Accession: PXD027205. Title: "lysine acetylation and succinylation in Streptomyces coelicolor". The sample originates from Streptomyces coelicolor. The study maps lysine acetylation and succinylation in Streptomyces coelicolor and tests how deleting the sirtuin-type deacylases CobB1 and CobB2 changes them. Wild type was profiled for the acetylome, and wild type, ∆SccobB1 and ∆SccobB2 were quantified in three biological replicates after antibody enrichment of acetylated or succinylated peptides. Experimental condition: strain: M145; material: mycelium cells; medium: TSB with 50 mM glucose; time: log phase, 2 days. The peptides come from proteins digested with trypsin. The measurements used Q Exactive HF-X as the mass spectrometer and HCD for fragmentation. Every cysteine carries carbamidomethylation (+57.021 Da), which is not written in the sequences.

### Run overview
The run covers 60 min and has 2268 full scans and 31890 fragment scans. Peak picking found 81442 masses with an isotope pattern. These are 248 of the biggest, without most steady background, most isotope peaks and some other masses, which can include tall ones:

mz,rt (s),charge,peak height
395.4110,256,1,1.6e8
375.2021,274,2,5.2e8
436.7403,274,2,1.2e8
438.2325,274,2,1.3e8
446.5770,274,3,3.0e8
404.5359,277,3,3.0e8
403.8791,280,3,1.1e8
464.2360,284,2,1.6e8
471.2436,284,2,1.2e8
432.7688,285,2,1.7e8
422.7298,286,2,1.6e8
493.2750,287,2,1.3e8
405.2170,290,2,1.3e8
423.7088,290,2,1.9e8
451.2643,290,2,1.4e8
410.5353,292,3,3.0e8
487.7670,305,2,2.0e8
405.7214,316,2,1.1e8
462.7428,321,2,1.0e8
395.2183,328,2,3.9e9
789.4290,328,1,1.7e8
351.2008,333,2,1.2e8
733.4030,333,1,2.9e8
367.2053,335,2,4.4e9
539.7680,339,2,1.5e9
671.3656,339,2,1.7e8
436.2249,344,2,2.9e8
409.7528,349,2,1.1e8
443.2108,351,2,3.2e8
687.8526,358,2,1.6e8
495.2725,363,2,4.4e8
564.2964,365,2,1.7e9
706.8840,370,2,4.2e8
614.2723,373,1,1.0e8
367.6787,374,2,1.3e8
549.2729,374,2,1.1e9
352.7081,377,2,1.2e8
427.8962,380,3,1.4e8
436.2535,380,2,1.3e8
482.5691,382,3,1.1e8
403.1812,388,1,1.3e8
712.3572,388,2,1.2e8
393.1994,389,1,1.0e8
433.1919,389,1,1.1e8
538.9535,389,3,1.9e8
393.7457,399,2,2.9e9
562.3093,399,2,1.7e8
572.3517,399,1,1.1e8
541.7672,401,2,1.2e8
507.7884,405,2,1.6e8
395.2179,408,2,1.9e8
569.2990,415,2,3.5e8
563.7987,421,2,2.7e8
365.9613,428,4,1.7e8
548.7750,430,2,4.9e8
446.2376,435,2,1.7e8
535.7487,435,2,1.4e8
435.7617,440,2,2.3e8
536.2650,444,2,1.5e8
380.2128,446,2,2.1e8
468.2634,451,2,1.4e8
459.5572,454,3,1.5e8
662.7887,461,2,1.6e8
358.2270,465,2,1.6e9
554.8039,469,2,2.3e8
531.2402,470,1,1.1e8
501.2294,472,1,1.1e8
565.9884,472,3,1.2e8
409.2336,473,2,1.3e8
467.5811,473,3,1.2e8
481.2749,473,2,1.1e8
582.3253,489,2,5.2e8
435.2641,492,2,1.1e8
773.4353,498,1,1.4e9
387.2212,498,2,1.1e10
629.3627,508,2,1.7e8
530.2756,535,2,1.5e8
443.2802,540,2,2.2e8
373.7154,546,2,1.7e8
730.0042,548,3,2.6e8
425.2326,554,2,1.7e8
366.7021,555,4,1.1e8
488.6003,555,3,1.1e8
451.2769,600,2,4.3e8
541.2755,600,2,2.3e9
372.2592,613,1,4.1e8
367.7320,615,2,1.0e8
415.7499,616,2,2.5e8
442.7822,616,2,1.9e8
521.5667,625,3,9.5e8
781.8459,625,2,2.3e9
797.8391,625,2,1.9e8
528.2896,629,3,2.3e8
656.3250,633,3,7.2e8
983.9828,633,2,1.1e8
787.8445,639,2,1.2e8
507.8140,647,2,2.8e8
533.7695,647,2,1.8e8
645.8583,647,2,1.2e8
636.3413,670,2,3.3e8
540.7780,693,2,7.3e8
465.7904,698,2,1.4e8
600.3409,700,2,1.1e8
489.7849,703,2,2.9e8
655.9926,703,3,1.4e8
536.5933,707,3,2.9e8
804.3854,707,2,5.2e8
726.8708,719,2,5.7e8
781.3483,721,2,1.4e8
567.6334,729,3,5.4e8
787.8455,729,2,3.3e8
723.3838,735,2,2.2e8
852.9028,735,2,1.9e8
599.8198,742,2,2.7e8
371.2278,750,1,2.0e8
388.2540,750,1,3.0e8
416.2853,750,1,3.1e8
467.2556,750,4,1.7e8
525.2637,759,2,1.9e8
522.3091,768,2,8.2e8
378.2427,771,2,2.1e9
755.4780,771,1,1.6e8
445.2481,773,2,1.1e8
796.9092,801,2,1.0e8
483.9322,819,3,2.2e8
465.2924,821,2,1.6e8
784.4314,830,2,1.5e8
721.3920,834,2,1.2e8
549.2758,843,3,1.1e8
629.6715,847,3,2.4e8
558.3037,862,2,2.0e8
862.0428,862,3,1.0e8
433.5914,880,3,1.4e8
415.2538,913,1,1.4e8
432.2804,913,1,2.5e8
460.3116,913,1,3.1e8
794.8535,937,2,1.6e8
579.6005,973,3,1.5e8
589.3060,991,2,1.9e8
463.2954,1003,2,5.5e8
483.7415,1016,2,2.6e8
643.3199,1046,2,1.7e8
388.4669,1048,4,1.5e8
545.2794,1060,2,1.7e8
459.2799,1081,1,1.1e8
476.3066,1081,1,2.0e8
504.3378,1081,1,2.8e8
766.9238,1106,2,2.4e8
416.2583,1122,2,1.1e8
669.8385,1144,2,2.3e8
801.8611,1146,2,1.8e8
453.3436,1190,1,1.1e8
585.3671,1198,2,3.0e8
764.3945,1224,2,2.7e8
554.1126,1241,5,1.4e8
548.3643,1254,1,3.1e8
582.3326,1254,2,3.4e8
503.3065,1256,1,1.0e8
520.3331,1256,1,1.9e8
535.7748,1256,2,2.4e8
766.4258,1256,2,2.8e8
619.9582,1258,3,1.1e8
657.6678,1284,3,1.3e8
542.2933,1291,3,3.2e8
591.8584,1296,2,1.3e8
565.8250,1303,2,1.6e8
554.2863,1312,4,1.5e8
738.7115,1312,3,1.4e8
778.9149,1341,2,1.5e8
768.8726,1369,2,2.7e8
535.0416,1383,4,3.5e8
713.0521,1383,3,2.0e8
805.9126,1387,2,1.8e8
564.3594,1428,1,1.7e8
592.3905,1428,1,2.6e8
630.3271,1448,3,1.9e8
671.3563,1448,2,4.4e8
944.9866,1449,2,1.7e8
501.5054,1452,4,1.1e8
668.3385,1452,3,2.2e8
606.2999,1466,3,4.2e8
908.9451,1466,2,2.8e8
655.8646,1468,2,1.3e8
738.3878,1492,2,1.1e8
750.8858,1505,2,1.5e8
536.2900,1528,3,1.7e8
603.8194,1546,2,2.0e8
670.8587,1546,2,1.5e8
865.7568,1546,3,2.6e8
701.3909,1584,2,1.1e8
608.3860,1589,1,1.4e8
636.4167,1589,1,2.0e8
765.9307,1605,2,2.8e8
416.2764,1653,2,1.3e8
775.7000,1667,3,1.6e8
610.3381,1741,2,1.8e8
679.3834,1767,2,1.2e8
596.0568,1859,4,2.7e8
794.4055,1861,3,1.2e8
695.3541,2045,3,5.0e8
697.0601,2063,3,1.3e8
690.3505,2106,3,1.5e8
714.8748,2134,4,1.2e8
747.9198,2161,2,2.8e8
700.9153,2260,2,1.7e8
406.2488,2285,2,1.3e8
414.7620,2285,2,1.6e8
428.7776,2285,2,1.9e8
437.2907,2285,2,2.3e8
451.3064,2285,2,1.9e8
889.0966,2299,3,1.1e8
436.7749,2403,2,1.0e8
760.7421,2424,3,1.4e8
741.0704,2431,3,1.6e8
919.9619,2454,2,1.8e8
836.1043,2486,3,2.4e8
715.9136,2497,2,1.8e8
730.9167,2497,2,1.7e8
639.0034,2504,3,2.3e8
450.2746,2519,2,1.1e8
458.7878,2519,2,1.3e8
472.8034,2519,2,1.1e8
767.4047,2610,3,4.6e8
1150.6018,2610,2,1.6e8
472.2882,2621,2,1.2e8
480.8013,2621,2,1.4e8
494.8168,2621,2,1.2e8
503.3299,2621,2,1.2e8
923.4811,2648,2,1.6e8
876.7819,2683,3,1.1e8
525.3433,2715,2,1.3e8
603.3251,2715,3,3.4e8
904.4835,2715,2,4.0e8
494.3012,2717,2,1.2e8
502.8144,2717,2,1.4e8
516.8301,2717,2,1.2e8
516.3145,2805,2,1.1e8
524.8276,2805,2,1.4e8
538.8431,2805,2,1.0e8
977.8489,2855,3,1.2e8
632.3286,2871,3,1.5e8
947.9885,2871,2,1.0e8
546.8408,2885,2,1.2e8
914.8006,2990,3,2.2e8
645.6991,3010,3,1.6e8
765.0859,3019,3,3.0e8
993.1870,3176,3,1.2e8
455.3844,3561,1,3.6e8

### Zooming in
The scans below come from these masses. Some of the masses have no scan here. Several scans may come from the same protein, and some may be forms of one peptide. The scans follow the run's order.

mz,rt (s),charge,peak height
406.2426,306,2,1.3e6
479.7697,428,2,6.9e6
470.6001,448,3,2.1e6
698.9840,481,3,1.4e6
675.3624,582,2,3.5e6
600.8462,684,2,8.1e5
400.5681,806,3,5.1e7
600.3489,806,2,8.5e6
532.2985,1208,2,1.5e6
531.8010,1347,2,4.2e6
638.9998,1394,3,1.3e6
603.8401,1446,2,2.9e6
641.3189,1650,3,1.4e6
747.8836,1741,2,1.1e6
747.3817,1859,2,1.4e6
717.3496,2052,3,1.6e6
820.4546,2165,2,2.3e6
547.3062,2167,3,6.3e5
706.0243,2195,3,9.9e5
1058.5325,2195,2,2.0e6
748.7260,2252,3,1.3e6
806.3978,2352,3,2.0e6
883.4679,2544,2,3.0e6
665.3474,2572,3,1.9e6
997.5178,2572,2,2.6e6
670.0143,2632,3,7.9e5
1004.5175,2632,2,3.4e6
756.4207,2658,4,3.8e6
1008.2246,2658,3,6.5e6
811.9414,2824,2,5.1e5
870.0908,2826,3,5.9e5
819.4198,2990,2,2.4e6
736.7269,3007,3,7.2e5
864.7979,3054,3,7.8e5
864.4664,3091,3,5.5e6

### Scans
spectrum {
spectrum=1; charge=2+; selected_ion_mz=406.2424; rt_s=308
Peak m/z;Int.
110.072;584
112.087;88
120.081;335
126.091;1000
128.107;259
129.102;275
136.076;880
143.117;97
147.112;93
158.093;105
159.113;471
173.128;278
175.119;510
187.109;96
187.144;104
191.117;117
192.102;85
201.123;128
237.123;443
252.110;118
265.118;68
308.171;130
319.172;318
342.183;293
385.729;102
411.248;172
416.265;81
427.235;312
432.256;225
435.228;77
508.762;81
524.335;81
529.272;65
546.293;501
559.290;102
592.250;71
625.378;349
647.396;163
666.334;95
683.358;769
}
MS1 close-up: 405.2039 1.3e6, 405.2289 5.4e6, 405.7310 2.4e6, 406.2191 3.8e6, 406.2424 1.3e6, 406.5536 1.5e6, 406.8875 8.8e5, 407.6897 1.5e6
Identified fragments: 110.072 immonium H; 175.119 y(1); 159.113 a(2); 625.378 y(5); 411.248 y(3); 158.093 y(1)-NH3; 187.109 b(2); 112.087 immonium R-NH3; 524.335 y(4)
Candidates:
1) SVTIVHR	medium
Protein: Thioredoxin reductase (trxB, P52215), if the peptide is right

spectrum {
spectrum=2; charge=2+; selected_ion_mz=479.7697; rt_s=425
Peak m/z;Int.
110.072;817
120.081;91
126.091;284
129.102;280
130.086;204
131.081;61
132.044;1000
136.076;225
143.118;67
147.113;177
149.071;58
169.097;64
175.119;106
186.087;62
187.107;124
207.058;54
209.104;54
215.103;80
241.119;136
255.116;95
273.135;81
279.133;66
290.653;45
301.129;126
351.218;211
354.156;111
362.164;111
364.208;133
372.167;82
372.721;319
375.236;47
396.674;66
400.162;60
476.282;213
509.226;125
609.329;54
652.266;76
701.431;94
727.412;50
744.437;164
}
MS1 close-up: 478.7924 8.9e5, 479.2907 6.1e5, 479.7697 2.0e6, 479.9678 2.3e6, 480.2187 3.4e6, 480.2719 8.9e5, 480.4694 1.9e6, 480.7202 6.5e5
Identified fragments: 372.721 y(6)²⁺; 476.282 y(4); 744.437 y(6); 364.208 y(6)-NH3²⁺; 187.107 a(2); 175.119 y(1); 215.103 b(2); 727.412 y(6)-NH3; 375.236 y(3)
Candidates:
1) VDPK[+43.0058]TVTR	fairly high
Protein: DNA-binding protein (SCO4091, Q9RKJ5)

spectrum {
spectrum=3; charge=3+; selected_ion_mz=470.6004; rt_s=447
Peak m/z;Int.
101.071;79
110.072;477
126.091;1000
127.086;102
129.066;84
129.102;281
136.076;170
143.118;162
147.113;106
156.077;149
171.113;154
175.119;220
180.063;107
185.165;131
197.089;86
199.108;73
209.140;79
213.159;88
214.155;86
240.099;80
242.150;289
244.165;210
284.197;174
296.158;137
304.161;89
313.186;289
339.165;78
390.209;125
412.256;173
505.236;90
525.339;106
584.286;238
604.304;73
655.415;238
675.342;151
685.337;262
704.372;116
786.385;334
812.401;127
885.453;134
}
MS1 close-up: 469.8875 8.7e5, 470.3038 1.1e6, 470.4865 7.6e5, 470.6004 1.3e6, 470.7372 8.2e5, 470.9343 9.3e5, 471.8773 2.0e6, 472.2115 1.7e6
Identified fragments: 126.091 immonium K(ac)-NH3; 110.072 immonium H; 786.385 y(7); 242.150 b(2); 313.186 b(3); 685.337 y(6); 584.286 y(5); 175.119 y(1); 284.197 internal AVI; 412.256 b(4); 143.118 immonium K(ac); 296.158 b(3)-NH3; 885.453 y(8); 525.339 b(5); 214.155 a(2); 101.071 immonium Q
Candidates:
1) AK[+42.0106]AVIVTTGSQHR	high
Protein: Thioredoxin reductase (trxB, P52215)

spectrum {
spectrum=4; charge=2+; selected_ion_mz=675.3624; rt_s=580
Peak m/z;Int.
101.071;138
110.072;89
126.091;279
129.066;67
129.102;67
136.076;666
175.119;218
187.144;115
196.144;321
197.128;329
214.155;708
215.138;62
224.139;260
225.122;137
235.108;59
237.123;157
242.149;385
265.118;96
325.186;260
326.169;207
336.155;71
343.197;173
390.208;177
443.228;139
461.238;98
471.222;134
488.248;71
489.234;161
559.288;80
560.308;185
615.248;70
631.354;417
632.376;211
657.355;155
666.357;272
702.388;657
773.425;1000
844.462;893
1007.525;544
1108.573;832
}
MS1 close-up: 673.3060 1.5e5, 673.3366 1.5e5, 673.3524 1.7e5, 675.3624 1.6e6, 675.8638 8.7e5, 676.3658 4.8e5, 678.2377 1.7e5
Identified fragments: 773.425 y(7); 844.462 y(8); 1108.573 y(10); 214.155 a(2); 136.076 immonium Y; 702.388 y(6); 1007.525 y(9); 631.354 y(5); 242.149 b(2); 197.128 internal LT-H2O; 126.091 immonium K(ac)-NH3; 666.357 prec-H2O²⁺; 224.139 b(2)-H2O; 325.186 b(3)-H2O; 175.119 y(1); 326.169 b(3)-NH3; 390.208 y(3); 343.197 b(3); 489.234 b(4)-NH3; 237.123 internal TY-CO; 101.071 a(1); 225.122 b(2)-NH3; 187.144 internal LT-CO; 265.118 internal TY; 559.288 b(5)-H2O; 488.248 b(4)-H2O; 336.155 internal TYA; 215.138 internal LT; 235.108 internal YA
Candidates:
1) QLTYAAAAK[+42.0106]SQR	high
Protein: Probable acyl-CoA dehydrogenase fadE25 (fadE, Q7AKM9)

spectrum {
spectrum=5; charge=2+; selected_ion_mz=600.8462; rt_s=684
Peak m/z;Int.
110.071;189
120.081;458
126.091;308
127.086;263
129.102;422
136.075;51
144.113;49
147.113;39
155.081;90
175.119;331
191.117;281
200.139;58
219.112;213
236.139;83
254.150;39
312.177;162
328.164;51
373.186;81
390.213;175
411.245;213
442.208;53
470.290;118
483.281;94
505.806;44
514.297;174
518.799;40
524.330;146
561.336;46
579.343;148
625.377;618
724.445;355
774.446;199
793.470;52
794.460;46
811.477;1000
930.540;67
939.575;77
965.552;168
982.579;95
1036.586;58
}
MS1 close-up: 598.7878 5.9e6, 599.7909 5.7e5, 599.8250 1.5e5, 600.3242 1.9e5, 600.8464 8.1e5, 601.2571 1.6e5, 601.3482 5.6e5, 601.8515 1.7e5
Identified fragments: 811.477 y(7); 625.377 y(5); 120.081 immonium F; 724.445 y(6); 175.119 y(1); 191.117 a(2); 411.245 y(3); 219.112 b(2); 110.071 immonium H; 390.213 b(3); 965.552 y(8)-NH3; 312.177 y(2); 524.330 y(4); 982.579 y(8); 483.281 y(8)-NH3²⁺; 373.186 b(3)-NH3; 1036.586 y(9)-NH3; 793.470 y(7)-H2O; 518.799 y(9)-NH3²⁺
Candidates:
1) FAK[+43.0058]SVTIVHR	fairly high
Protein: Thioredoxin reductase (trxB, P52215)

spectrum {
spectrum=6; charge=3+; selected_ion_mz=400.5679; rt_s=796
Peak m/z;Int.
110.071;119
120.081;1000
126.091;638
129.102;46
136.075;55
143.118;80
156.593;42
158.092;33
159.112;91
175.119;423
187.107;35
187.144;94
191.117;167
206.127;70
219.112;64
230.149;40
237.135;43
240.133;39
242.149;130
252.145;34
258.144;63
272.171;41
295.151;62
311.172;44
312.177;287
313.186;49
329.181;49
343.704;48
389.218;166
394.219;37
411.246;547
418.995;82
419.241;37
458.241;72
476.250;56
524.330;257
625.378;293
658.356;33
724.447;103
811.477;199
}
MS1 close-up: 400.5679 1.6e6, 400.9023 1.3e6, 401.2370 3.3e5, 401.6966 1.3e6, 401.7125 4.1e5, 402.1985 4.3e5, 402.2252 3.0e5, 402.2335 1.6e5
Against scan 5, the neutral mass is about 1.00 Da lighter. The peaks in common include scan 5's b(2), y(1), y(2), y(3), y(4), y(5), y(6) and y(7). Moved by the same mass: scan 5's b(3) to 389.218.
Identified fragments: 120.081 immonium F; 126.091 immonium K(ac)-NH3; 411.246 y(3); 175.119 y(1); 625.378 y(5); 312.177 y(2); 524.330 y(4); 811.477 y(7); 191.117 a(2); 389.218 b(3); 242.149 internal AK[+42.0106]; 110.071 immonium H; 724.447 y(6); 159.112 internal SV-CO; 143.118 immonium K(ac); 458.241 b(4)-H2O; 206.127 y(3)²⁺; 219.112 b(2); 258.144 internal K[+42.0106]S; 295.151 y(2)-NH3; 476.250 b(4); 329.181 internal AK[+42.0106]S; 311.172 internal AK[+42.0106]S-H2O; 237.135 internal VH; 156.593 y(2)²⁺; 230.149 internal K[+42.0106]S-CO; 240.133 internal K[+42.0106]S-H2O; 394.219 y(3)-NH3; 187.107 internal SV; 158.092 y(1)-NH3; 658.356 b(6)-H2O
Candidates:
1) FAK[+42.0106]SVTIVHR	high
Protein: Thioredoxin reductase (trxB, P52215)

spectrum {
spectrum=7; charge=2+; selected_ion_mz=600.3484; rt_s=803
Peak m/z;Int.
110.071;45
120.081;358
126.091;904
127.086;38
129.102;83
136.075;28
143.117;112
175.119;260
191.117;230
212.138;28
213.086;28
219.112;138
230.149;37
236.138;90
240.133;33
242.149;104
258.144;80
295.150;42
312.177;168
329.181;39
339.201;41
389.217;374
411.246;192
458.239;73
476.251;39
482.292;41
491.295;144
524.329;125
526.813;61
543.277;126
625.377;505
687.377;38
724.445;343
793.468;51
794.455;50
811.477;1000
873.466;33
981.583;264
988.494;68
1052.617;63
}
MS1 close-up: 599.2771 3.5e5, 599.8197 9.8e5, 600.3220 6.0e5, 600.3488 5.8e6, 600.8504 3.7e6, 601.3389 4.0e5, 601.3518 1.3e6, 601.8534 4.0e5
Same neutral mass as scan 6, in a different charge state and at about the same time. Shared peaks include that scan's b(4), y(1), y(2), y(3), y(4), y(5), y(6) and y(7).
Identified fragments: 811.477 y(7); 126.091 immonium K(ac)-NH3; 625.377 y(5); 389.217 b(3); 120.081 immonium F; 724.445 y(6); 981.583 y(8); 175.119 y(1); 191.117 a(2); 411.246 y(3); 312.177 y(2); 491.295 y(8)²⁺; 219.112 b(2); 524.329 y(4); 143.117 immonium K(ac); 242.149 internal AK[+42.0106]; 258.144 internal K[+42.0106]S; 458.239 b(4)-H2O; 1052.617 y(9); 526.813 y(9)²⁺; 793.468 y(7)-H2O; 794.455 y(7)-NH3; 110.071 immonium H; 295.150 y(2)-NH3; 482.292 y(8)-H2O²⁺; 476.251 b(4); 329.181 internal AK[+42.0106]S; 230.149 internal K[+42.0106]S-CO; 240.133 internal K[+42.0106]S-H2O
Candidates:
1) FAK[+42.0106]SVTIVHR	high
Protein: Thioredoxin reductase (trxB, P52215)

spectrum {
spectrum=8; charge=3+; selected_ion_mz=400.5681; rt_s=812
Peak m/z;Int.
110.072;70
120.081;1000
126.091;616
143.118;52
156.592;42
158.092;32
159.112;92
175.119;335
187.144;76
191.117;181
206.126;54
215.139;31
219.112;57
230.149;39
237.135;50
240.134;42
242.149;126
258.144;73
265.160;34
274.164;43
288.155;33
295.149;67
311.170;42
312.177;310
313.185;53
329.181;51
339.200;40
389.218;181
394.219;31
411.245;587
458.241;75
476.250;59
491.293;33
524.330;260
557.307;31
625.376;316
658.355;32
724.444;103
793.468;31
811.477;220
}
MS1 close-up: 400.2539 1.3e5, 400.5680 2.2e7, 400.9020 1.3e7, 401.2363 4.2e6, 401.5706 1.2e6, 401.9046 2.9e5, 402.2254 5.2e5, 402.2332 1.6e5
The same neutral mass as scan 7, in a different charge state and at about the same time. Recurring here: scan 7's y(1), y(2), y(3), y(4), y(5), y(6), y(7) and y(8)²⁺.
Identified fragments: 120.081 immonium F; 126.091 immonium K(ac)-NH3; 411.245 y(3); 175.119 y(1); 625.376 y(5); 312.177 y(2); 524.330 y(4); 811.477 y(7); 389.218 b(3); 191.117 a(2); 242.149 internal AK[+42.0106]; 724.444 y(6); 187.144 internal TI-CO; 458.241 b(4)-H2O; 258.144 internal K[+42.0106]S; 110.072 immonium H; 295.149 y(2)-NH3; 476.250 b(4); 219.112 b(2); 206.126 y(3)²⁺; 143.118 immonium K(ac); 329.181 internal AK[+42.0106]S; 237.135 internal VH; 240.134 internal K[+42.0106]S-H2O; 311.170 internal AK[+42.0106]S-H2O; 156.592 y(2)²⁺; 230.149 internal K[+42.0106]S-CO; 288.155 internal SVT; 491.293 y(8)²⁺; 658.355 b(6)-H2O; 158.092 y(1)-NH3; 557.307 b(5)-H2O; 394.219 y(3)-NH3; 215.139 internal TI; 793.468 y(7)-H2O
Candidates:
1) FAK[+42.0106]SVTIVHR	high
Protein: Thioredoxin reductase (trxB, P52215)

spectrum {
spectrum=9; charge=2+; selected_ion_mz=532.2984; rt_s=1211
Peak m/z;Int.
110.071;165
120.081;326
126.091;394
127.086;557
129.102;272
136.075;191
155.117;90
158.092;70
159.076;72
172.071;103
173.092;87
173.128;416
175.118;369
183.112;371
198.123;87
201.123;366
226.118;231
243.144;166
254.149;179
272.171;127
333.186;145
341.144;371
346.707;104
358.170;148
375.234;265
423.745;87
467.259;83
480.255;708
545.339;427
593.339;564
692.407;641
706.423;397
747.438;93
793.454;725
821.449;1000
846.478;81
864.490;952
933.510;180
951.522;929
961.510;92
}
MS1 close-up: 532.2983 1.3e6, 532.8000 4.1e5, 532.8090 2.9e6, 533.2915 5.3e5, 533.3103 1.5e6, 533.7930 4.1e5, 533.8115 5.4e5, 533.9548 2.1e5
Identified fragments: 821.449 y(7); 480.255 y(4); 593.339 y(5); 706.423 y(6); 126.091 immonium K(ac)-NH3; 175.118 y(1); 120.081 immonium F; 333.186 y(3); 158.092 y(1)-NH3
Candidates:
1) AK[+42.0106]DLIFTGR with an M+1 precursor	fairly high
Protein: enoyl-CoA hydratase (SCO5459, Q9L1E6)

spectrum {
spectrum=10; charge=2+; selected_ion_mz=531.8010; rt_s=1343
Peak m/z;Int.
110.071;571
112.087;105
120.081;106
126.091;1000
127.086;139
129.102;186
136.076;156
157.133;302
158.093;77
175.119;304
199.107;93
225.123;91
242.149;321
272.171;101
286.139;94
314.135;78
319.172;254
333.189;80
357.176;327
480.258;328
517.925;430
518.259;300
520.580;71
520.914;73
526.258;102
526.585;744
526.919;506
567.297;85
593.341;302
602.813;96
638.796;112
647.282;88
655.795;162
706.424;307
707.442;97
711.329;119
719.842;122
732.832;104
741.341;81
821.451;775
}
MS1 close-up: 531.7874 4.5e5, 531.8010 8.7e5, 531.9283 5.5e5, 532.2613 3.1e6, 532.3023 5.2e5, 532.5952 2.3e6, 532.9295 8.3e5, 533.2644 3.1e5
Identified fragments: 126.091 immonium K(ac)-NH3; 821.451 y(7); 480.258 y(4); 357.176 b(3); 242.149 b(2); 706.424 y(6); 175.119 y(1); 593.341 y(5); 120.081 immonium F; 112.087 immonium R-NH3; 225.123 b(2)-NH3; 333.189 y(3); 158.093 y(1)-NH3
Candidates:
1) AK[+42.0106]DLIFTGR	high
Protein: enoyl-CoA hydratase (SCO5459, Q9L1E6)

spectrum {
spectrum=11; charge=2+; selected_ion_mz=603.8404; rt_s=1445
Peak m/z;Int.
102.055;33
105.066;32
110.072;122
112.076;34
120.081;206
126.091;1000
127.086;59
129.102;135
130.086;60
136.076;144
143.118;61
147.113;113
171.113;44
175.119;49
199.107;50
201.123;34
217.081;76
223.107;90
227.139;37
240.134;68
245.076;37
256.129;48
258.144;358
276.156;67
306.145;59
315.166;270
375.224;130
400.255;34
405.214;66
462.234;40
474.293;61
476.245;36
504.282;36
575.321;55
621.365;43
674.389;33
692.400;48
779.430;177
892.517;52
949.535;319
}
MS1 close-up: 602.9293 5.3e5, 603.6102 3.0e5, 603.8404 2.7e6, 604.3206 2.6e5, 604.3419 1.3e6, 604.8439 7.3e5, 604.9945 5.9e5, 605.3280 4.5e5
Identified fragments: 126.091 immonium K(ac)-NH3; 258.144 b(2); 949.535 y(9); 315.166 b(3); 120.081 immonium F; 779.430 y(7); 129.102 y(1)-H2O; 375.224 y(3); 147.113 y(1); 240.134 b(2)-H2O; 276.156 y(2); 405.214 internal SAFV; 143.118 immonium K(ac); 474.293 y(4); 130.086 y(1)-NH3; 306.145 internal SAF; 892.517 y(8); 692.400 y(6); 171.113 internal GI; 621.365 y(5); 201.123 internal IS; 102.055 immonium E; 674.389 y(6)-H2O
Candidates:
1) SK[+42.0106]GISAFVVEK	high
Protein: Probable acyl-CoA dehydrogenase fadE25 (fadE, Q7AKM9)

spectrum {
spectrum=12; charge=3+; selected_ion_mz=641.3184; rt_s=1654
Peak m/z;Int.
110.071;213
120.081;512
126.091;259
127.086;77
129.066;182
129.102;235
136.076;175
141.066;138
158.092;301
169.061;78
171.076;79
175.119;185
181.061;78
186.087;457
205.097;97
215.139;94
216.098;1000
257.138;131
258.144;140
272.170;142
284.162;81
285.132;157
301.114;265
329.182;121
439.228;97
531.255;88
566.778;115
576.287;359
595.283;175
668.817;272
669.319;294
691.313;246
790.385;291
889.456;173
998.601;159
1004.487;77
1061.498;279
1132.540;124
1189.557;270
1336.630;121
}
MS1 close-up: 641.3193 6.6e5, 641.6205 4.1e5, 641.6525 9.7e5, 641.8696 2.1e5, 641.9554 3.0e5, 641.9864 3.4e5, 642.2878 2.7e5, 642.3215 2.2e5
Identified fragments: 216.098 b(2); 120.081 immonium F; 186.087 internal GAG; 576.287 y(4); 158.092 y(1)-NH3; 669.319 y(12)²⁺ isotope; 790.385 y(6); 1061.498 y(9); 668.817 y(12)²⁺; 1189.557 y(11); 301.114 internal GAGD; 691.313 y(5); 110.071 immonium H; 175.119 y(1); 129.066 internal GA; 595.283 y(11)²⁺; 136.076 immonium Y; 889.456 y(7); 258.144 internal TGV; 1132.540 y(10); 329.182 b(3); 1336.630 y(12); 566.778 y(10)²⁺; 205.097 internal FG; 439.228 y(3); 215.139 internal LT; 531.255 y(9)²⁺; 1004.487 y(8)
Candidates:
1) TNLTGVFGAGDVVDHTYR	high
Protein: Thioredoxin reductase (trxB, P52215)

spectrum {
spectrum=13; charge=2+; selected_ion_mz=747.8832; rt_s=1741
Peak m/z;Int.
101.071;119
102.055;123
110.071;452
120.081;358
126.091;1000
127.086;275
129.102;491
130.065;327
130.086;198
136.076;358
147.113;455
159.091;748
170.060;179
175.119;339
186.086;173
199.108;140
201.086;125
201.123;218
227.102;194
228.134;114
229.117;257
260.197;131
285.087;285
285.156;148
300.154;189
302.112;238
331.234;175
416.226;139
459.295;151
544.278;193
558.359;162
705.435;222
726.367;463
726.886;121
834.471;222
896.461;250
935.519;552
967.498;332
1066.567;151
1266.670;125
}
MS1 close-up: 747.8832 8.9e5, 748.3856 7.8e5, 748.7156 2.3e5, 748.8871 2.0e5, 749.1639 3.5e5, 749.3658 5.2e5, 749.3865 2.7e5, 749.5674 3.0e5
Identified fragments: 126.091 immonium K(ac)-NH3; 159.091 immonium W; 935.519 y(8); 129.102 y(1)-H2O; 147.113 y(1); 120.081 immonium F; 302.112 b(2); 705.435 y(6); 834.471 y(7); 130.086 y(1)-NH3; 331.234 y(3); 558.359 y(5); 459.295 y(4); 260.197 y(2); 102.055 immonium E; 101.071 immonium Q
Candidates:
1) WDSK[+42.0106]TEFVQAIK with an M+1 precursor	fairly high
Protein: Dihydropicolinate synthase (SCO6292, Q93RY0)

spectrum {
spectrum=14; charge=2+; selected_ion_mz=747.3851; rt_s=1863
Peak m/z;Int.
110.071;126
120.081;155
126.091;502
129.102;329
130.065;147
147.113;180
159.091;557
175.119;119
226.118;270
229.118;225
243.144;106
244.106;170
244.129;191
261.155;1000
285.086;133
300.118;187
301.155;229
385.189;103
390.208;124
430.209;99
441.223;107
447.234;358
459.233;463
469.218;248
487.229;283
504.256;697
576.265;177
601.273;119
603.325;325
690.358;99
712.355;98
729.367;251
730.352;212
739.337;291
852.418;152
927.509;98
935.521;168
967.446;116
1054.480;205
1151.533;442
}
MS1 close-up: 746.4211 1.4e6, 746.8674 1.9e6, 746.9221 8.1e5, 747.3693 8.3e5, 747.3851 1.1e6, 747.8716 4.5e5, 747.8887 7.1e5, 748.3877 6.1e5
Identified fragments: 159.091 immonium W; 126.091 immonium K(ac)-NH3; 129.102 y(1)-H2O; 147.113 y(1); 935.521 y(8); 120.081 immonium F
Candidates:
1) WDSK[+42.0106]TEFVQAIK	low
Protein: Dihydropicolinate synthase (SCO6292, Q93RY0), if the peptide is right

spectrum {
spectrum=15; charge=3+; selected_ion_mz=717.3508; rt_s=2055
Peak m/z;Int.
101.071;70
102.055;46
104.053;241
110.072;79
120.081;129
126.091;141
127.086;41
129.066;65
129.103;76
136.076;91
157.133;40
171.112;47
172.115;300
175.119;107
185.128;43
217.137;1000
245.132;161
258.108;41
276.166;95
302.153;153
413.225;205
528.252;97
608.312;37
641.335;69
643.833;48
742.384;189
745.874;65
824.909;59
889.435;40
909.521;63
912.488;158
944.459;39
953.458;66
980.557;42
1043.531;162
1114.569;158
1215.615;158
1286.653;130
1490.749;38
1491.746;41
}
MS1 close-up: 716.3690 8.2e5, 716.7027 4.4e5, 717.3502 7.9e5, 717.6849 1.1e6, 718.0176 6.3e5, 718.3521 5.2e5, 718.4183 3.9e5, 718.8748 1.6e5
Identified fragments: 217.137 a(2); 104.053 immonium M; 413.225 y(3); 742.384 y(6); 1043.531 y(8); 245.132 b(2); 912.488 y(7); 1114.569 y(9); 1215.615 y(10); 302.153 b(3); 126.091 immonium K(ac)-NH3; 1286.653 y(11); 120.081 immonium F; 175.119 y(1); 528.252 y(4); 276.166 y(2); 110.072 immonium H; 101.071 internal GA-CO; 641.335 y(5); 953.458 y(18)²⁺; 129.066 internal GA; 745.874 y(13)²⁺; 824.909 y(15)²⁺; 643.833 y(11)²⁺; 171.112 internal IG; 102.055 immonium E; 1491.746 y(13) isotope; 258.108 internal GAE; 889.435 y(16)²⁺; 944.459 y(18)-H2O²⁺; 1490.749 y(13); 608.312 y(10)²⁺
Candidates:
1) MIGAEGTGFATAMK[+42.0106]TLDHTR	high
Protein: Probable acyl-CoA dehydrogenase fadE25 (fadE, Q7AKM9)

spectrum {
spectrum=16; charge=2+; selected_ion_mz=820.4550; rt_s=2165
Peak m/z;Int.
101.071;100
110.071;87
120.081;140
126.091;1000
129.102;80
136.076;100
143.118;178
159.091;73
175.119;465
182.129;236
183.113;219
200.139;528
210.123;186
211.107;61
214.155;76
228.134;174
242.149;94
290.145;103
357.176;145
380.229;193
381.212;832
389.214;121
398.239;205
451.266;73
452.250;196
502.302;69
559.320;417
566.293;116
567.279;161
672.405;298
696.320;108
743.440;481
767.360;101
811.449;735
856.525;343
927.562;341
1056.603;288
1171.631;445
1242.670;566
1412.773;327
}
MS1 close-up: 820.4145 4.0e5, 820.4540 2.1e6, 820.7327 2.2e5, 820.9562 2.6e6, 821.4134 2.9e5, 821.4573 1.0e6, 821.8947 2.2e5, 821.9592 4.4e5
Identified fragments: 126.091 immonium K(ac)-NH3; 381.212 b(3)-NH3; 811.449 prec-H2O²⁺; 1242.670 y(12); 200.139 a(2); 743.440 y(7); 175.119 y(1); 1171.631 y(11); 559.320 y(5); 856.525 y(8); 927.562 y(9); 1412.773 y(13); 672.405 y(6); 1056.603 y(10); 398.239 b(3); 452.250 b(4)-NH3; 380.229 b(3)-H2O; 210.123 b(2)-H2O; 143.118 immonium K(ac); 228.134 b(2); 567.279 b(5)-NH3; 357.176 internal K[+42.0106]AD; 389.214 y(3); 566.293 b(5)-H2O; 696.320 b(6)-NH3; 290.145 y(2); 767.360 b(7)-NH3; 101.071 a(1); 242.149 internal K[+42.0106]A; 214.155 internal K[+42.0106]A-CO; 451.266 b(4)-H2O; 502.302 y(4); 211.107 b(2)-NH3
Candidates:
1) QVK[+42.0106]ADEALALGLVDR	high
Protein: enoyl-CoA hydratase (SCO5459, Q9L1E6)

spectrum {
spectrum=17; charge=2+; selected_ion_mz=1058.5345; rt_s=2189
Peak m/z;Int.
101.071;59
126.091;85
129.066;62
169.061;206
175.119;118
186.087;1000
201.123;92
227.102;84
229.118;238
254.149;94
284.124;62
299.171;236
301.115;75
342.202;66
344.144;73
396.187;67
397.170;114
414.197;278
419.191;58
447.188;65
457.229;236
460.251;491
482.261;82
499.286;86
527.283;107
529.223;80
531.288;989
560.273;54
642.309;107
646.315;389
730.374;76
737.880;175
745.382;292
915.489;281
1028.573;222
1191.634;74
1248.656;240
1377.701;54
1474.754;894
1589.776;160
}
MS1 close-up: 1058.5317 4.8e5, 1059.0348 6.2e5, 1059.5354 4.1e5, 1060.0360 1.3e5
Identified fragments: 186.087 b(2); 531.288 y(5); 1474.754 y(13); 460.251 y(4); 646.315 y(6); 745.382 y(7); 915.489 y(8); 414.197 b(4); 1248.656 y(11); 229.118 internal LD; 457.229 internal LDLD; 299.171 b(3); 1028.573 y(9); 169.061 b(2)-NH3; 737.880 y(13)²⁺; 1589.776 y(14); 175.119 y(1); 397.170 b(4)-NH3; 527.283 b(5); 642.309 b(6); 201.123 internal LD-CO; 499.286 a(5); 126.091 immonium K(ac)-NH3; 227.102 internal PE; 730.374 internal PEGYLK[+42.0106]; 1191.634 y(10); 344.144 internal DLD; 396.187 b(4)-H2O; 342.202 internal LDL; 447.188 internal PEGY; 284.124 internal PEG; 101.071 immonium Q; 1377.701 y(12); 560.273 internal PEGYL
Candidates:
1) GQLDLDPEGYLK[+42.0106]VDAPSTR	high
Protein: Thioredoxin reductase (trxB, P52215)

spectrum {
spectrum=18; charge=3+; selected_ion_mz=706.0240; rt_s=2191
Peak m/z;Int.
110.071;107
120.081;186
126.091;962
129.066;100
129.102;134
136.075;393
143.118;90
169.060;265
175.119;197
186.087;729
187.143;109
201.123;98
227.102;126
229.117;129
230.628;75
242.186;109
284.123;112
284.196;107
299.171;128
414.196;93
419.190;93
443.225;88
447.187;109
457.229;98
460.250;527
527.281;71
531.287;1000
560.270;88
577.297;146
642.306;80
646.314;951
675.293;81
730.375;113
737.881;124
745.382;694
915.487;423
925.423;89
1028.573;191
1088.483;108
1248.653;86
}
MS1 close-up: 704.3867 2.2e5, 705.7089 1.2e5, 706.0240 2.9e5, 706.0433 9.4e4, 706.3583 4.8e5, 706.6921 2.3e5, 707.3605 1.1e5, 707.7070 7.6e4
Same neutral mass as scan 17, in a different charge state and at about the same time. Shared peaks include that scan's y(4), y(5), y(6), y(7), y(8), y(9), y(11) and y(13)²⁺.
Identified fragments: 531.287 y(5); 126.091 immonium K(ac)-NH3; 646.314 y(6); 186.087 b(2); 745.382 y(7); 460.250 y(4); 915.487 y(8); 136.075 immonium Y; 169.060 b(2)-NH3; 175.119 y(1); 1028.573 y(9); 229.117 internal LD; 299.171 b(3); 227.102 internal PE; 737.881 y(13)²⁺; 730.375 internal PEGYLK[+42.0106]; 284.123 internal PEG; 447.187 internal PEGY; 1088.483 b(10); 284.196 internal LK[+42.0106]; 201.123 internal LD-CO; 457.229 internal LDLD; 414.196 b(4); 143.118 immonium K(ac); 925.423 b(9); 560.270 internal PEGYL; 443.225 y(4)-NH3; 1248.653 y(11); 642.306 b(6); 230.628 y(4)²⁺; 527.281 b(5)
Candidates:
1) GQLDLDPEGYLK[+42.0106]VDAPSTR	high
Protein: Thioredoxin reductase (trxB, P52215)

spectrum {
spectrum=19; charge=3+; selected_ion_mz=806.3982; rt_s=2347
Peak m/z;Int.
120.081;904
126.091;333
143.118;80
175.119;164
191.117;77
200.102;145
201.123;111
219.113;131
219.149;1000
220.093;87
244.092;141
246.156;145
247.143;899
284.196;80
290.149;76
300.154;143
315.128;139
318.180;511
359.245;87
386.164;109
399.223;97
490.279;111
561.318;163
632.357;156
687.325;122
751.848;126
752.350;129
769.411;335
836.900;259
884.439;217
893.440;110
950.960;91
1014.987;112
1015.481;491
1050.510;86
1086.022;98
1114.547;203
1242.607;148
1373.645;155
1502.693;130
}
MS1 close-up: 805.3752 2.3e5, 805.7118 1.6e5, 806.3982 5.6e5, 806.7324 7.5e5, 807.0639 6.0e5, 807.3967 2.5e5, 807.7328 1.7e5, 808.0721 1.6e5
Identified fragments: 219.149 a(2); 120.081 immonium F; 247.143 b(2); 318.180 b(3); 1015.481 y(9); 769.411 y(7); 126.091 immonium K(ac)-NH3; 836.900 y(14)²⁺; 884.439 y(8); 1114.547 y(10); 175.119 y(1); 561.318 y(5); 632.357 y(6); 1373.645 y(12); 1242.607 y(11); 200.102 internal AAG; 246.156 y(2); 300.154 internal K[+42.0106]E; 244.092 internal GAD; 315.128 internal AGAD; 219.113 internal FA; 1502.693 y(13); 752.350 y(13)²⁺ isotope; 751.848 y(13)²⁺; 687.325 y(12)²⁺; 1014.987 y(18)²⁺; 490.279 y(4); 893.440 y(15)²⁺; 1086.022 y(20)²⁺; 399.223 internal DIK[+42.0106]; 950.960 y(16)²⁺; 1050.510 y(19)²⁺; 143.118 immonium K(ac); 284.196 internal IK[+42.0106]; 191.117 internal FA-CO; 290.149 internal FAA
Candidates:
1) VFAAGADIK[+42.0106]EMQVMDHAAMIAR	high
Protein: enoyl-CoA hydratase (SCO5459, Q9L1E6)

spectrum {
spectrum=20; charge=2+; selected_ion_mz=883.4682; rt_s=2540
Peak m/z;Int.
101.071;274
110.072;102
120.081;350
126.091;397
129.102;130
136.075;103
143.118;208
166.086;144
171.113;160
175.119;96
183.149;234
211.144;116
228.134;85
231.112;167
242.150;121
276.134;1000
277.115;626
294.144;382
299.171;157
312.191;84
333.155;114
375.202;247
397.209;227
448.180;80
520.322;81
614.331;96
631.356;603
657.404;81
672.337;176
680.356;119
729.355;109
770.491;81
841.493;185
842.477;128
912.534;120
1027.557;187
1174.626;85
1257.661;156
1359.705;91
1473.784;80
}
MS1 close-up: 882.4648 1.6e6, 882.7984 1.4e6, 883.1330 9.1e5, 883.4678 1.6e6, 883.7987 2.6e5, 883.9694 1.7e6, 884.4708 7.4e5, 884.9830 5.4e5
Identified fragments: 276.134 y(2)-H2O; 277.115 y(2)-NH3; 631.356 b(5); 126.091 immonium K(ac)-NH3; 294.144 y(2); 120.081 immonium F; 101.071 immonium Q; 183.149 internal PI-CO; 397.209 internal PIAD; 143.118 a(1); 1027.557 b(9); 841.493 b(7); 672.337 internal PIADFQ; 171.113 internal GI; 299.171 b(2); 166.086 y(1); 242.150 internal IQ; 912.534 b(8); 680.356 b(12)²⁺; 211.144 internal PI; 333.155 internal QFG; 614.331 b(5)-NH3; 1359.705 b(12); 1174.626 b(10); 448.180 internal DFQG
Candidates:
1) K[+42.0106]QFGKPIADFQGIQF	medium
2) KQFGK[+42.0106]PIADFQGIQF	very low
The fragments leave the site open.
Protein: Probable acyl-CoA dehydrogenase fadE25 (fadE, Q7AKM9)

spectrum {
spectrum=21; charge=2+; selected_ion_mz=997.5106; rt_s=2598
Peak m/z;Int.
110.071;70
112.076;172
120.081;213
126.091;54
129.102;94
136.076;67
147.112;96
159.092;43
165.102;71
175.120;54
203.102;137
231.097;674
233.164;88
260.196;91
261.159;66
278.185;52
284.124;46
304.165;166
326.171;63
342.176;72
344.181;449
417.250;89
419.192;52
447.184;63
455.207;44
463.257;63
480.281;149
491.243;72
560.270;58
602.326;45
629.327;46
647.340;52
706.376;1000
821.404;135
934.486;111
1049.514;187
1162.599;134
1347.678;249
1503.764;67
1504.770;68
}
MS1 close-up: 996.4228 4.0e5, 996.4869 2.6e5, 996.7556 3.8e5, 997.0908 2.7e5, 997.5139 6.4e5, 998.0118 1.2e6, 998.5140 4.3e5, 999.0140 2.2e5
Identified fragments: 706.376 y(6); 231.097 b(2); 344.181 b(3); 1347.678 y(12); 120.081 immonium F; 1049.514 y(9); 304.165 internal FK[+27.9949]; 480.281 y(4); 203.102 a(2); 821.404 y(7); 1162.599 y(10); 934.486 y(8); 147.112 y(1); 129.102 y(1)-H2O; 260.196 y(2); 417.250 internal LFK[+27.9949]; 233.164 internal LF-CO; 342.176 internal K[+27.9949]GQ; 1504.770 y(13) isotope; 1503.764 y(13); 136.076 immonium Y; 261.159 internal LF; 326.171 b(3)-H2O; 463.257 y(4)-NH3; 447.184 internal PEGY; 560.270 internal PEGYL; 647.340 b(5); 629.327 b(5)-H2O; 284.124 internal PEG
Candidates:
1) TELFK[+27.9949]GQLDLDPEGYLK	fairly high
Protein: Thioredoxin reductase (trxB, P52215)

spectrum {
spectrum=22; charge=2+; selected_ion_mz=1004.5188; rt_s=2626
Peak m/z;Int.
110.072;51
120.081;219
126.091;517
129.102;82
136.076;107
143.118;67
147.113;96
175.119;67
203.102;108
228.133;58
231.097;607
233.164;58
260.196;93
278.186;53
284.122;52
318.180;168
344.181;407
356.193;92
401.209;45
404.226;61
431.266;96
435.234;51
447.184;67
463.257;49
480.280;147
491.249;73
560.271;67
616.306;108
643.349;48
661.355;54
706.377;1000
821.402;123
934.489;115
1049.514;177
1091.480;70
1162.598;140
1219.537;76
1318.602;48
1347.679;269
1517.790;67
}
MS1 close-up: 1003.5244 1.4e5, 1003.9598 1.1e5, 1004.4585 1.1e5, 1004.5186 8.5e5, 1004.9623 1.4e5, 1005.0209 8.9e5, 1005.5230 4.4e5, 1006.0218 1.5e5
Relative to scan 21, the neutral mass is about 14.02 Da heavier. The peaks in common include that scan's y(2), y(4), y(6), y(7), y(8), y(9), y(10) and y(12). Shifted by that mass: that scan's b(5) to 661.355, y(13) to 1517.790.
Identified fragments: 706.377 y(6); 231.097 b(2); 126.091 immonium K(ac)-NH3; 344.181 b(3); 1347.679 y(12); 120.081 immonium F; 1049.514 y(9); 318.180 internal FK[+42.0106]; 480.280 y(4); 1162.598 y(10); 821.402 y(7); 934.489 y(8); 203.102 a(2); 136.076 immonium Y; 431.266 internal LFK[+42.0106]; 147.113 y(1); 260.196 y(2); 356.193 internal K[+42.0106]GQ; 129.102 y(1)-H2O; 491.249 b(4); 560.271 internal PEGYL; 1517.790 y(13); 447.184 internal PEGY; 143.118 immonium K(ac); 228.133 internal K[+42.0106]G; 661.355 b(5); 284.122 internal PEG; 463.257 y(4)-NH3; 643.349 b(5)-H2O
Candidates:
1) TELFK[+42.0106]GQLDLDPEGYLK	high
Protein: Thioredoxin reductase (trxB, P52215)

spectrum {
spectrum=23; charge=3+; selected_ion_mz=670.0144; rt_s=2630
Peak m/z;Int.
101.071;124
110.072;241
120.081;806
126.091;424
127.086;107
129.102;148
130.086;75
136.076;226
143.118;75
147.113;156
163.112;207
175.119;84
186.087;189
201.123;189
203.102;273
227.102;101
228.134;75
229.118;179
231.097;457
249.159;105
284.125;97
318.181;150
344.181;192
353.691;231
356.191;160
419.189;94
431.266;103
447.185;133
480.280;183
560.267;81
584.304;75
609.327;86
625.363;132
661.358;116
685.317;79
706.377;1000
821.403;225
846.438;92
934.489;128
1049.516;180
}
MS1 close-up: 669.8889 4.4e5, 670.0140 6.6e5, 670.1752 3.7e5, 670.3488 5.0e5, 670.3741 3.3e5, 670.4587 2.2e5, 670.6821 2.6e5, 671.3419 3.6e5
Same neutral mass as scan 22, at another charge and at about the same time. Recurring here: that scan's b(3), b(5), y(1), y(4), y(6), y(7), y(8) and y(9).
Identified fragments: 706.377 y(6); 120.081 immonium F; 231.097 b(2); 126.091 immonium K(ac)-NH3; 203.102 a(2); 353.691 y(6)²⁺; 136.076 immonium Y; 821.403 y(7); 344.181 b(3); 186.087 internal GQ; 201.123 internal LD-CO; 480.280 y(4); 1049.516 y(9); 229.118 internal LD; 356.191 internal K[+42.0106]GQ; 147.113 y(1); 318.181 internal FK[+42.0106]; 129.102 y(1)-H2O; 447.185 internal PEGY; 934.489 y(8); 101.071 immonium Q; 661.358 b(5); 431.266 internal LFK[+42.0106]; 227.102 internal PE; 284.125 internal PEG; 846.438 b(7); 609.327 y(5); 560.267 internal PEGYL; 143.118 immonium K(ac); 228.134 internal K[+42.0106]G; 130.086 y(1)-NH3
Candidates:
1) TELFK[+42.0106]GQLDLDPEGYLK	high
Protein: Thioredoxin reductase (trxB, P52215)

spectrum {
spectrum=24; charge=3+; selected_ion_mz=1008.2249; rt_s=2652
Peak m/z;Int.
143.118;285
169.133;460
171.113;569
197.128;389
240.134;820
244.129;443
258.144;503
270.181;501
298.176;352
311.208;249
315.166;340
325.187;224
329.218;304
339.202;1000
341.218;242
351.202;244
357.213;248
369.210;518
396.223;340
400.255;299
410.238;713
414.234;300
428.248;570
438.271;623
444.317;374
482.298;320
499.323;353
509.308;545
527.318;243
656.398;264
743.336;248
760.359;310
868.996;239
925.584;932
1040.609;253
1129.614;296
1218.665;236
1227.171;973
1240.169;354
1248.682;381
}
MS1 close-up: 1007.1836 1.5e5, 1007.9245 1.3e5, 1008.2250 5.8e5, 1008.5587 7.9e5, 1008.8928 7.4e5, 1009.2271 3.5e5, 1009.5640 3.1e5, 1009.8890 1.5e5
Identified fragments: 339.202 b(4)-H2O; 925.584 y(8); 240.134 b(3)-H2O; 171.113 b(2); 509.308 b(6)-H2O; 369.210 internal PVTA; 258.144 b(3); 270.181 internal VGL; 169.133 internal PV-CO; 244.129 internal SVG; 197.128 internal PV; 1248.682 y(22)²⁺; 444.317 y(4); 1240.169 y(22)-NH3²⁺; 499.323 a(6); 298.176 internal PVT; 396.223 b(5)-H2O; 315.166 internal ASVG; 329.218 a(4); 414.234 b(5); 143.118 a(2); 656.398 y(6); 1040.609 y(9); 357.213 b(4); 527.318 b(6); 868.996 y(15)²⁺; 325.187 internal NPI
Candidates:
1) VASVGLPVTAYNNPIDTK[+43.0058]VDLRPDLLAK	very low
Protein: Dihydropicolinate synthase (SCO6292, Q93RY0), if the peptide is right

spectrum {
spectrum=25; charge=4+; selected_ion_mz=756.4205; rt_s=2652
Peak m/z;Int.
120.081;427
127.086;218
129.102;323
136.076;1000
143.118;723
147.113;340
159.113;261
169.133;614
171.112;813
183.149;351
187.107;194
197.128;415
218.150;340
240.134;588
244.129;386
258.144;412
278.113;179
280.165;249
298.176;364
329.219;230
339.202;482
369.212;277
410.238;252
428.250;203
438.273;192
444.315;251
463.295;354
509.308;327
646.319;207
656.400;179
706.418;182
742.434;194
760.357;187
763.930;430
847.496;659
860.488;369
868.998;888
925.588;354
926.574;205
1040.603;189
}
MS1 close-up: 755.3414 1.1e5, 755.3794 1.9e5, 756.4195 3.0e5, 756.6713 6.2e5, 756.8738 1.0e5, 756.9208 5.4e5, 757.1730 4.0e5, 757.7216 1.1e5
Identified fragments: 136.076 immonium Y; 868.998 y(15)²⁺; 171.112 b(2); 143.118 a(2); 169.133 internal PV-CO; 240.134 b(3)-H2O; 339.202 b(4)-H2O; 763.930 y(13)²⁺; 197.128 internal PV; 258.144 b(3); 244.129 internal SVG; 860.488 y(15)-NH3²⁺; 298.176 internal PVT; 925.588 y(8); 463.295 y(8)²⁺; 218.150 y(2); 147.113 y(1); 509.308 b(6)-H2O; 129.102 y(1)-H2O; 369.212 internal PVTA; 159.113 internal SV-CO; 444.315 y(4); 280.165 internal PVT-H2O; 646.319 internal PVTAYN; 187.107 internal SV; 1040.603 y(9); 706.418 y(12)²⁺; 656.400 y(6); 278.113 internal YN
Candidates:
1) VASVGLPVTAYNNPIDTK[+43.0058]VDLRPDLLAK	very low
Protein: Dihydropicolinate synthase (SCO6292, Q93RY0), if the peptide is right

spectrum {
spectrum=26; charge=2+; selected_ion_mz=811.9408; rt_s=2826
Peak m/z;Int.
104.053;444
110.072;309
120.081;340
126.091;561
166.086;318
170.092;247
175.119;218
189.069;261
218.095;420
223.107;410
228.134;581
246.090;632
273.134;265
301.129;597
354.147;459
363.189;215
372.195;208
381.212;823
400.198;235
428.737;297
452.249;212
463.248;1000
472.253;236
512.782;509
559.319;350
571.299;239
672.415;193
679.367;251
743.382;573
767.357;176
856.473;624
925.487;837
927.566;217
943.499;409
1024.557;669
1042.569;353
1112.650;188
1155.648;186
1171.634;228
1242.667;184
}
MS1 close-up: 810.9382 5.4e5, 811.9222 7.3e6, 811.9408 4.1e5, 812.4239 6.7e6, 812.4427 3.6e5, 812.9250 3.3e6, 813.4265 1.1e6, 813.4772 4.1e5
Relative to scan 16, the neutral mass is about 17.03 Da lighter. The peaks in common include that scan's y(1), y(5), y(9), y(11) and y(12). Moved by the same mass: scan 16's b(3) to 381.212.
Identified fragments: 381.212 b(3); 126.091 immonium K(ac)-NH3; 559.319 y(5); 1171.634 y(11); 175.119 y(1); 927.566 y(9); 452.249 b(4); 1242.667 y(12); 767.357 b(7)
Candidates:
1) [-17.0265]-QVK[+42.0106]ADEALALGLVDR	high
Protein: enoyl-CoA hydratase (SCO5459, Q9L1E6)

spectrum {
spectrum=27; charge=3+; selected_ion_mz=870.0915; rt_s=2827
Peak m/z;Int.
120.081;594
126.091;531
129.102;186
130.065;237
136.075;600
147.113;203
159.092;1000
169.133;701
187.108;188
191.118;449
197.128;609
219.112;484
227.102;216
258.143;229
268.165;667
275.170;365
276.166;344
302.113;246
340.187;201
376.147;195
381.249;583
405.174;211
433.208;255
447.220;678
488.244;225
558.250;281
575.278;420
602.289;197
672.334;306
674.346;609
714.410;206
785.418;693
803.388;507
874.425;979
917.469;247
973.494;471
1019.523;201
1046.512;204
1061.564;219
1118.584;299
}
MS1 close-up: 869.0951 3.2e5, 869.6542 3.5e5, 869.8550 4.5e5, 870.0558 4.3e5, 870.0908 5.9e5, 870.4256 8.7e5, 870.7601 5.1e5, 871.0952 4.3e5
Identified fragments: 159.092 immonium W; 874.425 y(8); 785.418 b(7); 447.220 y(4); 268.165 internal PK[+42.0106]; 674.346 y(6); 120.081 immonium F; 381.249 internal PK[+42.0106]I; 126.091 immonium K(ac)-NH3; 803.388 y(7); 219.112 b(2); 973.494 y(9); 191.118 a(2); 575.278 y(5); 275.170 y(2); 672.334 b(6); 1118.584 b(10); 558.250 y(5)-NH3; 302.113 internal WD; 258.143 y(2)-NH3; 405.174 b(4); 147.113 y(1); 1019.523 b(9); 129.102 y(1)-H2O
Candidates:
1) AFADPK[+42.0106]ISFVWDSEVAEVQGDQK	high
Protein: Thioredoxin reductase (trxB, P52215)

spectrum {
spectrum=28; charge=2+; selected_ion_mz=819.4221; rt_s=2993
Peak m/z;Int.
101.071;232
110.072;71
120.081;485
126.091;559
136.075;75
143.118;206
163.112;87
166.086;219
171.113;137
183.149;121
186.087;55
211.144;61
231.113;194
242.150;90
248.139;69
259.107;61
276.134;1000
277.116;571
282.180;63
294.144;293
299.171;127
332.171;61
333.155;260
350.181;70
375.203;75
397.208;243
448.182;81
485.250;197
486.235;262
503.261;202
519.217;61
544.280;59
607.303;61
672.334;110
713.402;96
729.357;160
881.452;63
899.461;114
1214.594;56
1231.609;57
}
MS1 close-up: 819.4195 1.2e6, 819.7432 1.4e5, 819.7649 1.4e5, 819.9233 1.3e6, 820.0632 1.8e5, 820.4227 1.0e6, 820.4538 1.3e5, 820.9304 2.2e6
Identified fragments: 276.134 b(2); 277.116 y(2)-NH3; 126.091 immonium K(ac)-NH3; 120.081 immonium F; 294.144 y(2); 486.235 b(4)-NH3; 333.155 b(3); 397.208 internal PIAD; 101.071 a(1); 166.086 y(1); 143.118 immonium K(ac); 503.261 b(4); 485.250 b(4)-H2O; 171.113 internal GI; 299.171 internal QGI; 183.149 internal PI-CO; 899.461 b(8); 672.334 internal PIADFQ; 713.402 b(6); 242.150 internal IQ; 448.182 internal DFQG; 375.203 internal FGK[+42.0106]; 248.139 a(2); 881.452 b(8)-H2O; 282.180 internal PIA; 607.303 b(11)-H2O²⁺; 211.144 internal PI; 259.107 b(2)-NH3; 544.280 internal PIADF; 1231.609 b(11); 186.087 internal QG
Candidates:
1) QFGK[+42.0106]PIADFQGIQF	high
Protein: Probable acyl-CoA dehydrogenase fadE25 (fadE, Q7AKM9)

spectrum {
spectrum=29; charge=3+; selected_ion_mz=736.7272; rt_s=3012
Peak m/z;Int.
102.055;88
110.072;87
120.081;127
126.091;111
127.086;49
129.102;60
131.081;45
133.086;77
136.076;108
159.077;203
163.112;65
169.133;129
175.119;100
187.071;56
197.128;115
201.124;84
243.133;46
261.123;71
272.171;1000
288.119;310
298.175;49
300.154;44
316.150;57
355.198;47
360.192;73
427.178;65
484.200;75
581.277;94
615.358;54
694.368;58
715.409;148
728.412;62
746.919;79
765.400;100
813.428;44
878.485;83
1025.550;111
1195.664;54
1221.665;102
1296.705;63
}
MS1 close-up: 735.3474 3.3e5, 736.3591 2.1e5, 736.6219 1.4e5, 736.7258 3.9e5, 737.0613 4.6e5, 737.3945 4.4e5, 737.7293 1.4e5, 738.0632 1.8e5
Identified fragments: 272.171 y(2); 288.119 b(3); 159.077 b(2); 169.133 internal PV-CO; 120.081 immonium F; 197.128 internal PV; 1025.550 y(9); 175.119 y(1); 765.400 y(7); 581.277 y(5); 102.055 immonium E; 110.072 immonium H; 201.124 internal LS; 878.485 y(8); 746.919 y(14)²⁺; 1296.705 y(12); 694.368 y(6); 316.150 internal LSD; 187.071 internal GE; 1195.664 y(11); 298.175 internal PVT; 355.198 internal PVTG; 243.133 internal EL; 131.081 a(2); 300.154 internal GEL
Candidates:
1) TGELSDLPVTGLFIAIGHDPR	high
Protein: Thioredoxin reductase (trxB, P52215)

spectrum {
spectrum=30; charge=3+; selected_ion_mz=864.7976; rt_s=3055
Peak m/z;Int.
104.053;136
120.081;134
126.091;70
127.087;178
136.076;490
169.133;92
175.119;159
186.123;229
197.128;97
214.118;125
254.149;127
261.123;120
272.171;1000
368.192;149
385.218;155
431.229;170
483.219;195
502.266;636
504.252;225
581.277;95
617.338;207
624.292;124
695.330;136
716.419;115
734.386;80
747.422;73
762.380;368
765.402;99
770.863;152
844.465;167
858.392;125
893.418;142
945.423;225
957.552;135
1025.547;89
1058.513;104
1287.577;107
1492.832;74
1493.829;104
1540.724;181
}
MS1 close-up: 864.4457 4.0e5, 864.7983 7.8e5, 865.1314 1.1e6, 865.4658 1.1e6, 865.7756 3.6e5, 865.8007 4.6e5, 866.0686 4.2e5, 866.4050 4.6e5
Identified fragments: 272.171 y(2); 186.123 a(2); 431.229 y(8)-NH3²⁺; 175.119 y(1); 385.218 b(3); 368.192 b(3)-NH3; 120.081 immonium F; 214.118 b(2); 1493.829 y(14) isotope; 765.402 y(7); 581.277 y(5); 1025.547 y(9); 1492.832 y(14)
Candidates:
1) NVK[+43.0058]TGELSDLPVTGLFIAIGHDPR	low
Protein: Thioredoxin reductase (trxB, P52215), if the peptide is right

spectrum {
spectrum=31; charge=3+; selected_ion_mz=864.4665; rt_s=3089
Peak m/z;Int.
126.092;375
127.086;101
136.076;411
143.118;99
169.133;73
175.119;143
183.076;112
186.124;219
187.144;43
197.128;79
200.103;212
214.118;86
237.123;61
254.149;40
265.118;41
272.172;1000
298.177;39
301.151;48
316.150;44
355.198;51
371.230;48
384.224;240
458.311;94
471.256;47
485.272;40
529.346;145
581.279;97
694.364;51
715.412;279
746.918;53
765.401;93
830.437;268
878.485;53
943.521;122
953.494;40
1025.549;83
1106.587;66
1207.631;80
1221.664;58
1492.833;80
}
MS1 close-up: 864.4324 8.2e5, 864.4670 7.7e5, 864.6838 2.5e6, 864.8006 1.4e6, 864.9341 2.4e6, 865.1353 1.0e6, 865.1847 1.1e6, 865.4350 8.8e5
Compared with scan 29, the neutral mass is about 383.22 Da heavier. Recurring here: that scan's y(1), y(2), y(5), y(6), y(7), y(8), y(9) and y(14)²⁺.
Identified fragments: 272.172 y(2); 126.092 immonium K(ac)-NH3; 384.224 b(3); 186.124 a(2); 175.119 y(1); 143.118 immonium K(ac); 581.279 y(5); 765.401 y(7); 214.118 b(2); 1025.549 y(9); 1492.833 y(14); 197.128 internal PV; 169.133 internal PV-CO; 878.485 y(8); 746.918 y(14)²⁺; 355.198 internal PVTG; 694.364 y(6); 371.230 internal VK[+42.0106]T; 316.150 internal LSD; 485.272 b(4); 298.177 internal PVT
Candidates:
1) NVK[+42.0106]TGELSDLPVTGLFIAIGHDPR	fairly high
Protein: Thioredoxin reductase (trxB, P52215)

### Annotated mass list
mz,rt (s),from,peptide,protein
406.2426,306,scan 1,SVTIVHR (uncertain),"trxB, if the peptide is right"
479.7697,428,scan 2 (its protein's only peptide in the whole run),VDPK[+43.0058]TVTR,DNA-binding protein (Q9RKJ5) (rests on one peptide)
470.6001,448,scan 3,AK[+42.0106]AVIVTTGSQHR,trxB
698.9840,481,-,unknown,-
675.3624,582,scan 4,QLTYAAAAK[+42.0106]SQR,fadE
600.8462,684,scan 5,FAK[+43.0058]SVTIVHR,trxB
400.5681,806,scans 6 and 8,FAK[+42.0106]SVTIVHR,trxB
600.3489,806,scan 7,FAK[+42.0106]SVTIVHR,trxB
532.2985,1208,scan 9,AK[+42.0106]DLIFTGR with an M+1 precursor,enoyl-CoA hydratase (Q9L1E6)
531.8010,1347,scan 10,AK[+42.0106]DLIFTGR,enoyl-CoA hydratase (Q9L1E6)
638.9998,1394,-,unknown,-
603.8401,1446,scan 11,SK[+42.0106]GISAFVVEK,fadE
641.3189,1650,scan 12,TNLTGVFGAGDVVDHTYR,trxB
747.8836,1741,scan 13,WDSK[+42.0106]TEFVQAIK with an M+1 precursor,Dihydropicolinate synthase (Q93RY0)
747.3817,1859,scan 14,WDSK[+42.0106]TEFVQAIK (uncertain),"Dihydropicolinate synthase (Q93RY0), if the peptide is right"
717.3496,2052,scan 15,MIGAEGTGFATAMK[+42.0106]TLDHTR,fadE
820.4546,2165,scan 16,QVK[+42.0106]ADEALALGLVDR,enoyl-CoA hydratase (Q9L1E6)
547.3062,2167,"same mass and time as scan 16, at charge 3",QVK[+42.0106]ADEALALGLVDR,enoyl-CoA hydratase (Q9L1E6)
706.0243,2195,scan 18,GQLDLDPEGYLK[+42.0106]VDAPSTR,trxB
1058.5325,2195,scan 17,GQLDLDPEGYLK[+42.0106]VDAPSTR,trxB
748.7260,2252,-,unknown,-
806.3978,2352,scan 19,VFAAGADIK[+42.0106]EMQVMDHAAMIAR,enoyl-CoA hydratase (Q9L1E6)
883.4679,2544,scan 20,K[+42.0106]QFGKPIADFQGIQF (site uncertain),fadE
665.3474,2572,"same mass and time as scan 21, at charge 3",TELFK[+27.9949]GQLDLDPEGYLK,trxB
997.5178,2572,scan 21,TELFK[+27.9949]GQLDLDPEGYLK,trxB
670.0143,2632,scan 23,TELFK[+42.0106]GQLDLDPEGYLK,trxB
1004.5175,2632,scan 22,TELFK[+42.0106]GQLDLDPEGYLK,trxB
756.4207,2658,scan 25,VASVGLPVTAYNNPIDTK[+43.0058]VDLRPDLLAK (only a guess),"Dihydropicolinate synthase (Q93RY0), if the peptide is right"
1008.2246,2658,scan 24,VASVGLPVTAYNNPIDTK[+43.0058]VDLRPDLLAK (only a guess),"Dihydropicolinate synthase (Q93RY0), if the peptide is right"
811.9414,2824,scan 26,[-17.0265]-QVK[+42.0106]ADEALALGLVDR,enoyl-CoA hydratase (Q9L1E6)
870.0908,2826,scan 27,AFADPK[+42.0106]ISFVWDSEVAEVQGDQK,trxB
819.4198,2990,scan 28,QFGK[+42.0106]PIADFQGIQF,fadE
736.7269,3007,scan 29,TGELSDLPVTGLFIAIGHDPR,trxB
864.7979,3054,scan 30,NVK[+43.0058]TGELSDLPVTGLFIAIGHDPR (only a guess),"trxB, if the peptide is right"
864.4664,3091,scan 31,NVK[+42.0106]TGELSDLPVTGLFIAIGHDPR,trxB

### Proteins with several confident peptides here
- Scans 3, 5, 6, 7, 8, 12, 17, 18, 21, 22, 23, 27, 29 and 31: 8 peptides of Thioredoxin reductase (trxB, P52215). These scans cover residues 106-118, 168-177, 191-213 and 221-286 of its 322 residues. Scans 1 and 30 may belong here too.
- Scans 4, 11, 15, 20 and 28: 5 peptides of Probable acyl-CoA dehydrogenase fadE25 (fadE, Q7AKM9). These scans cover residues 184-194, 230-249, 275-289 and 303-314 of its 385 residues.
- Scans 9, 10, 16, 19 and 26: 3 peptides of enoyl-CoA hydratase (SCO5459, Q9L1E6). These scans cover residues 56-77 and 153-176 of its 255 residues.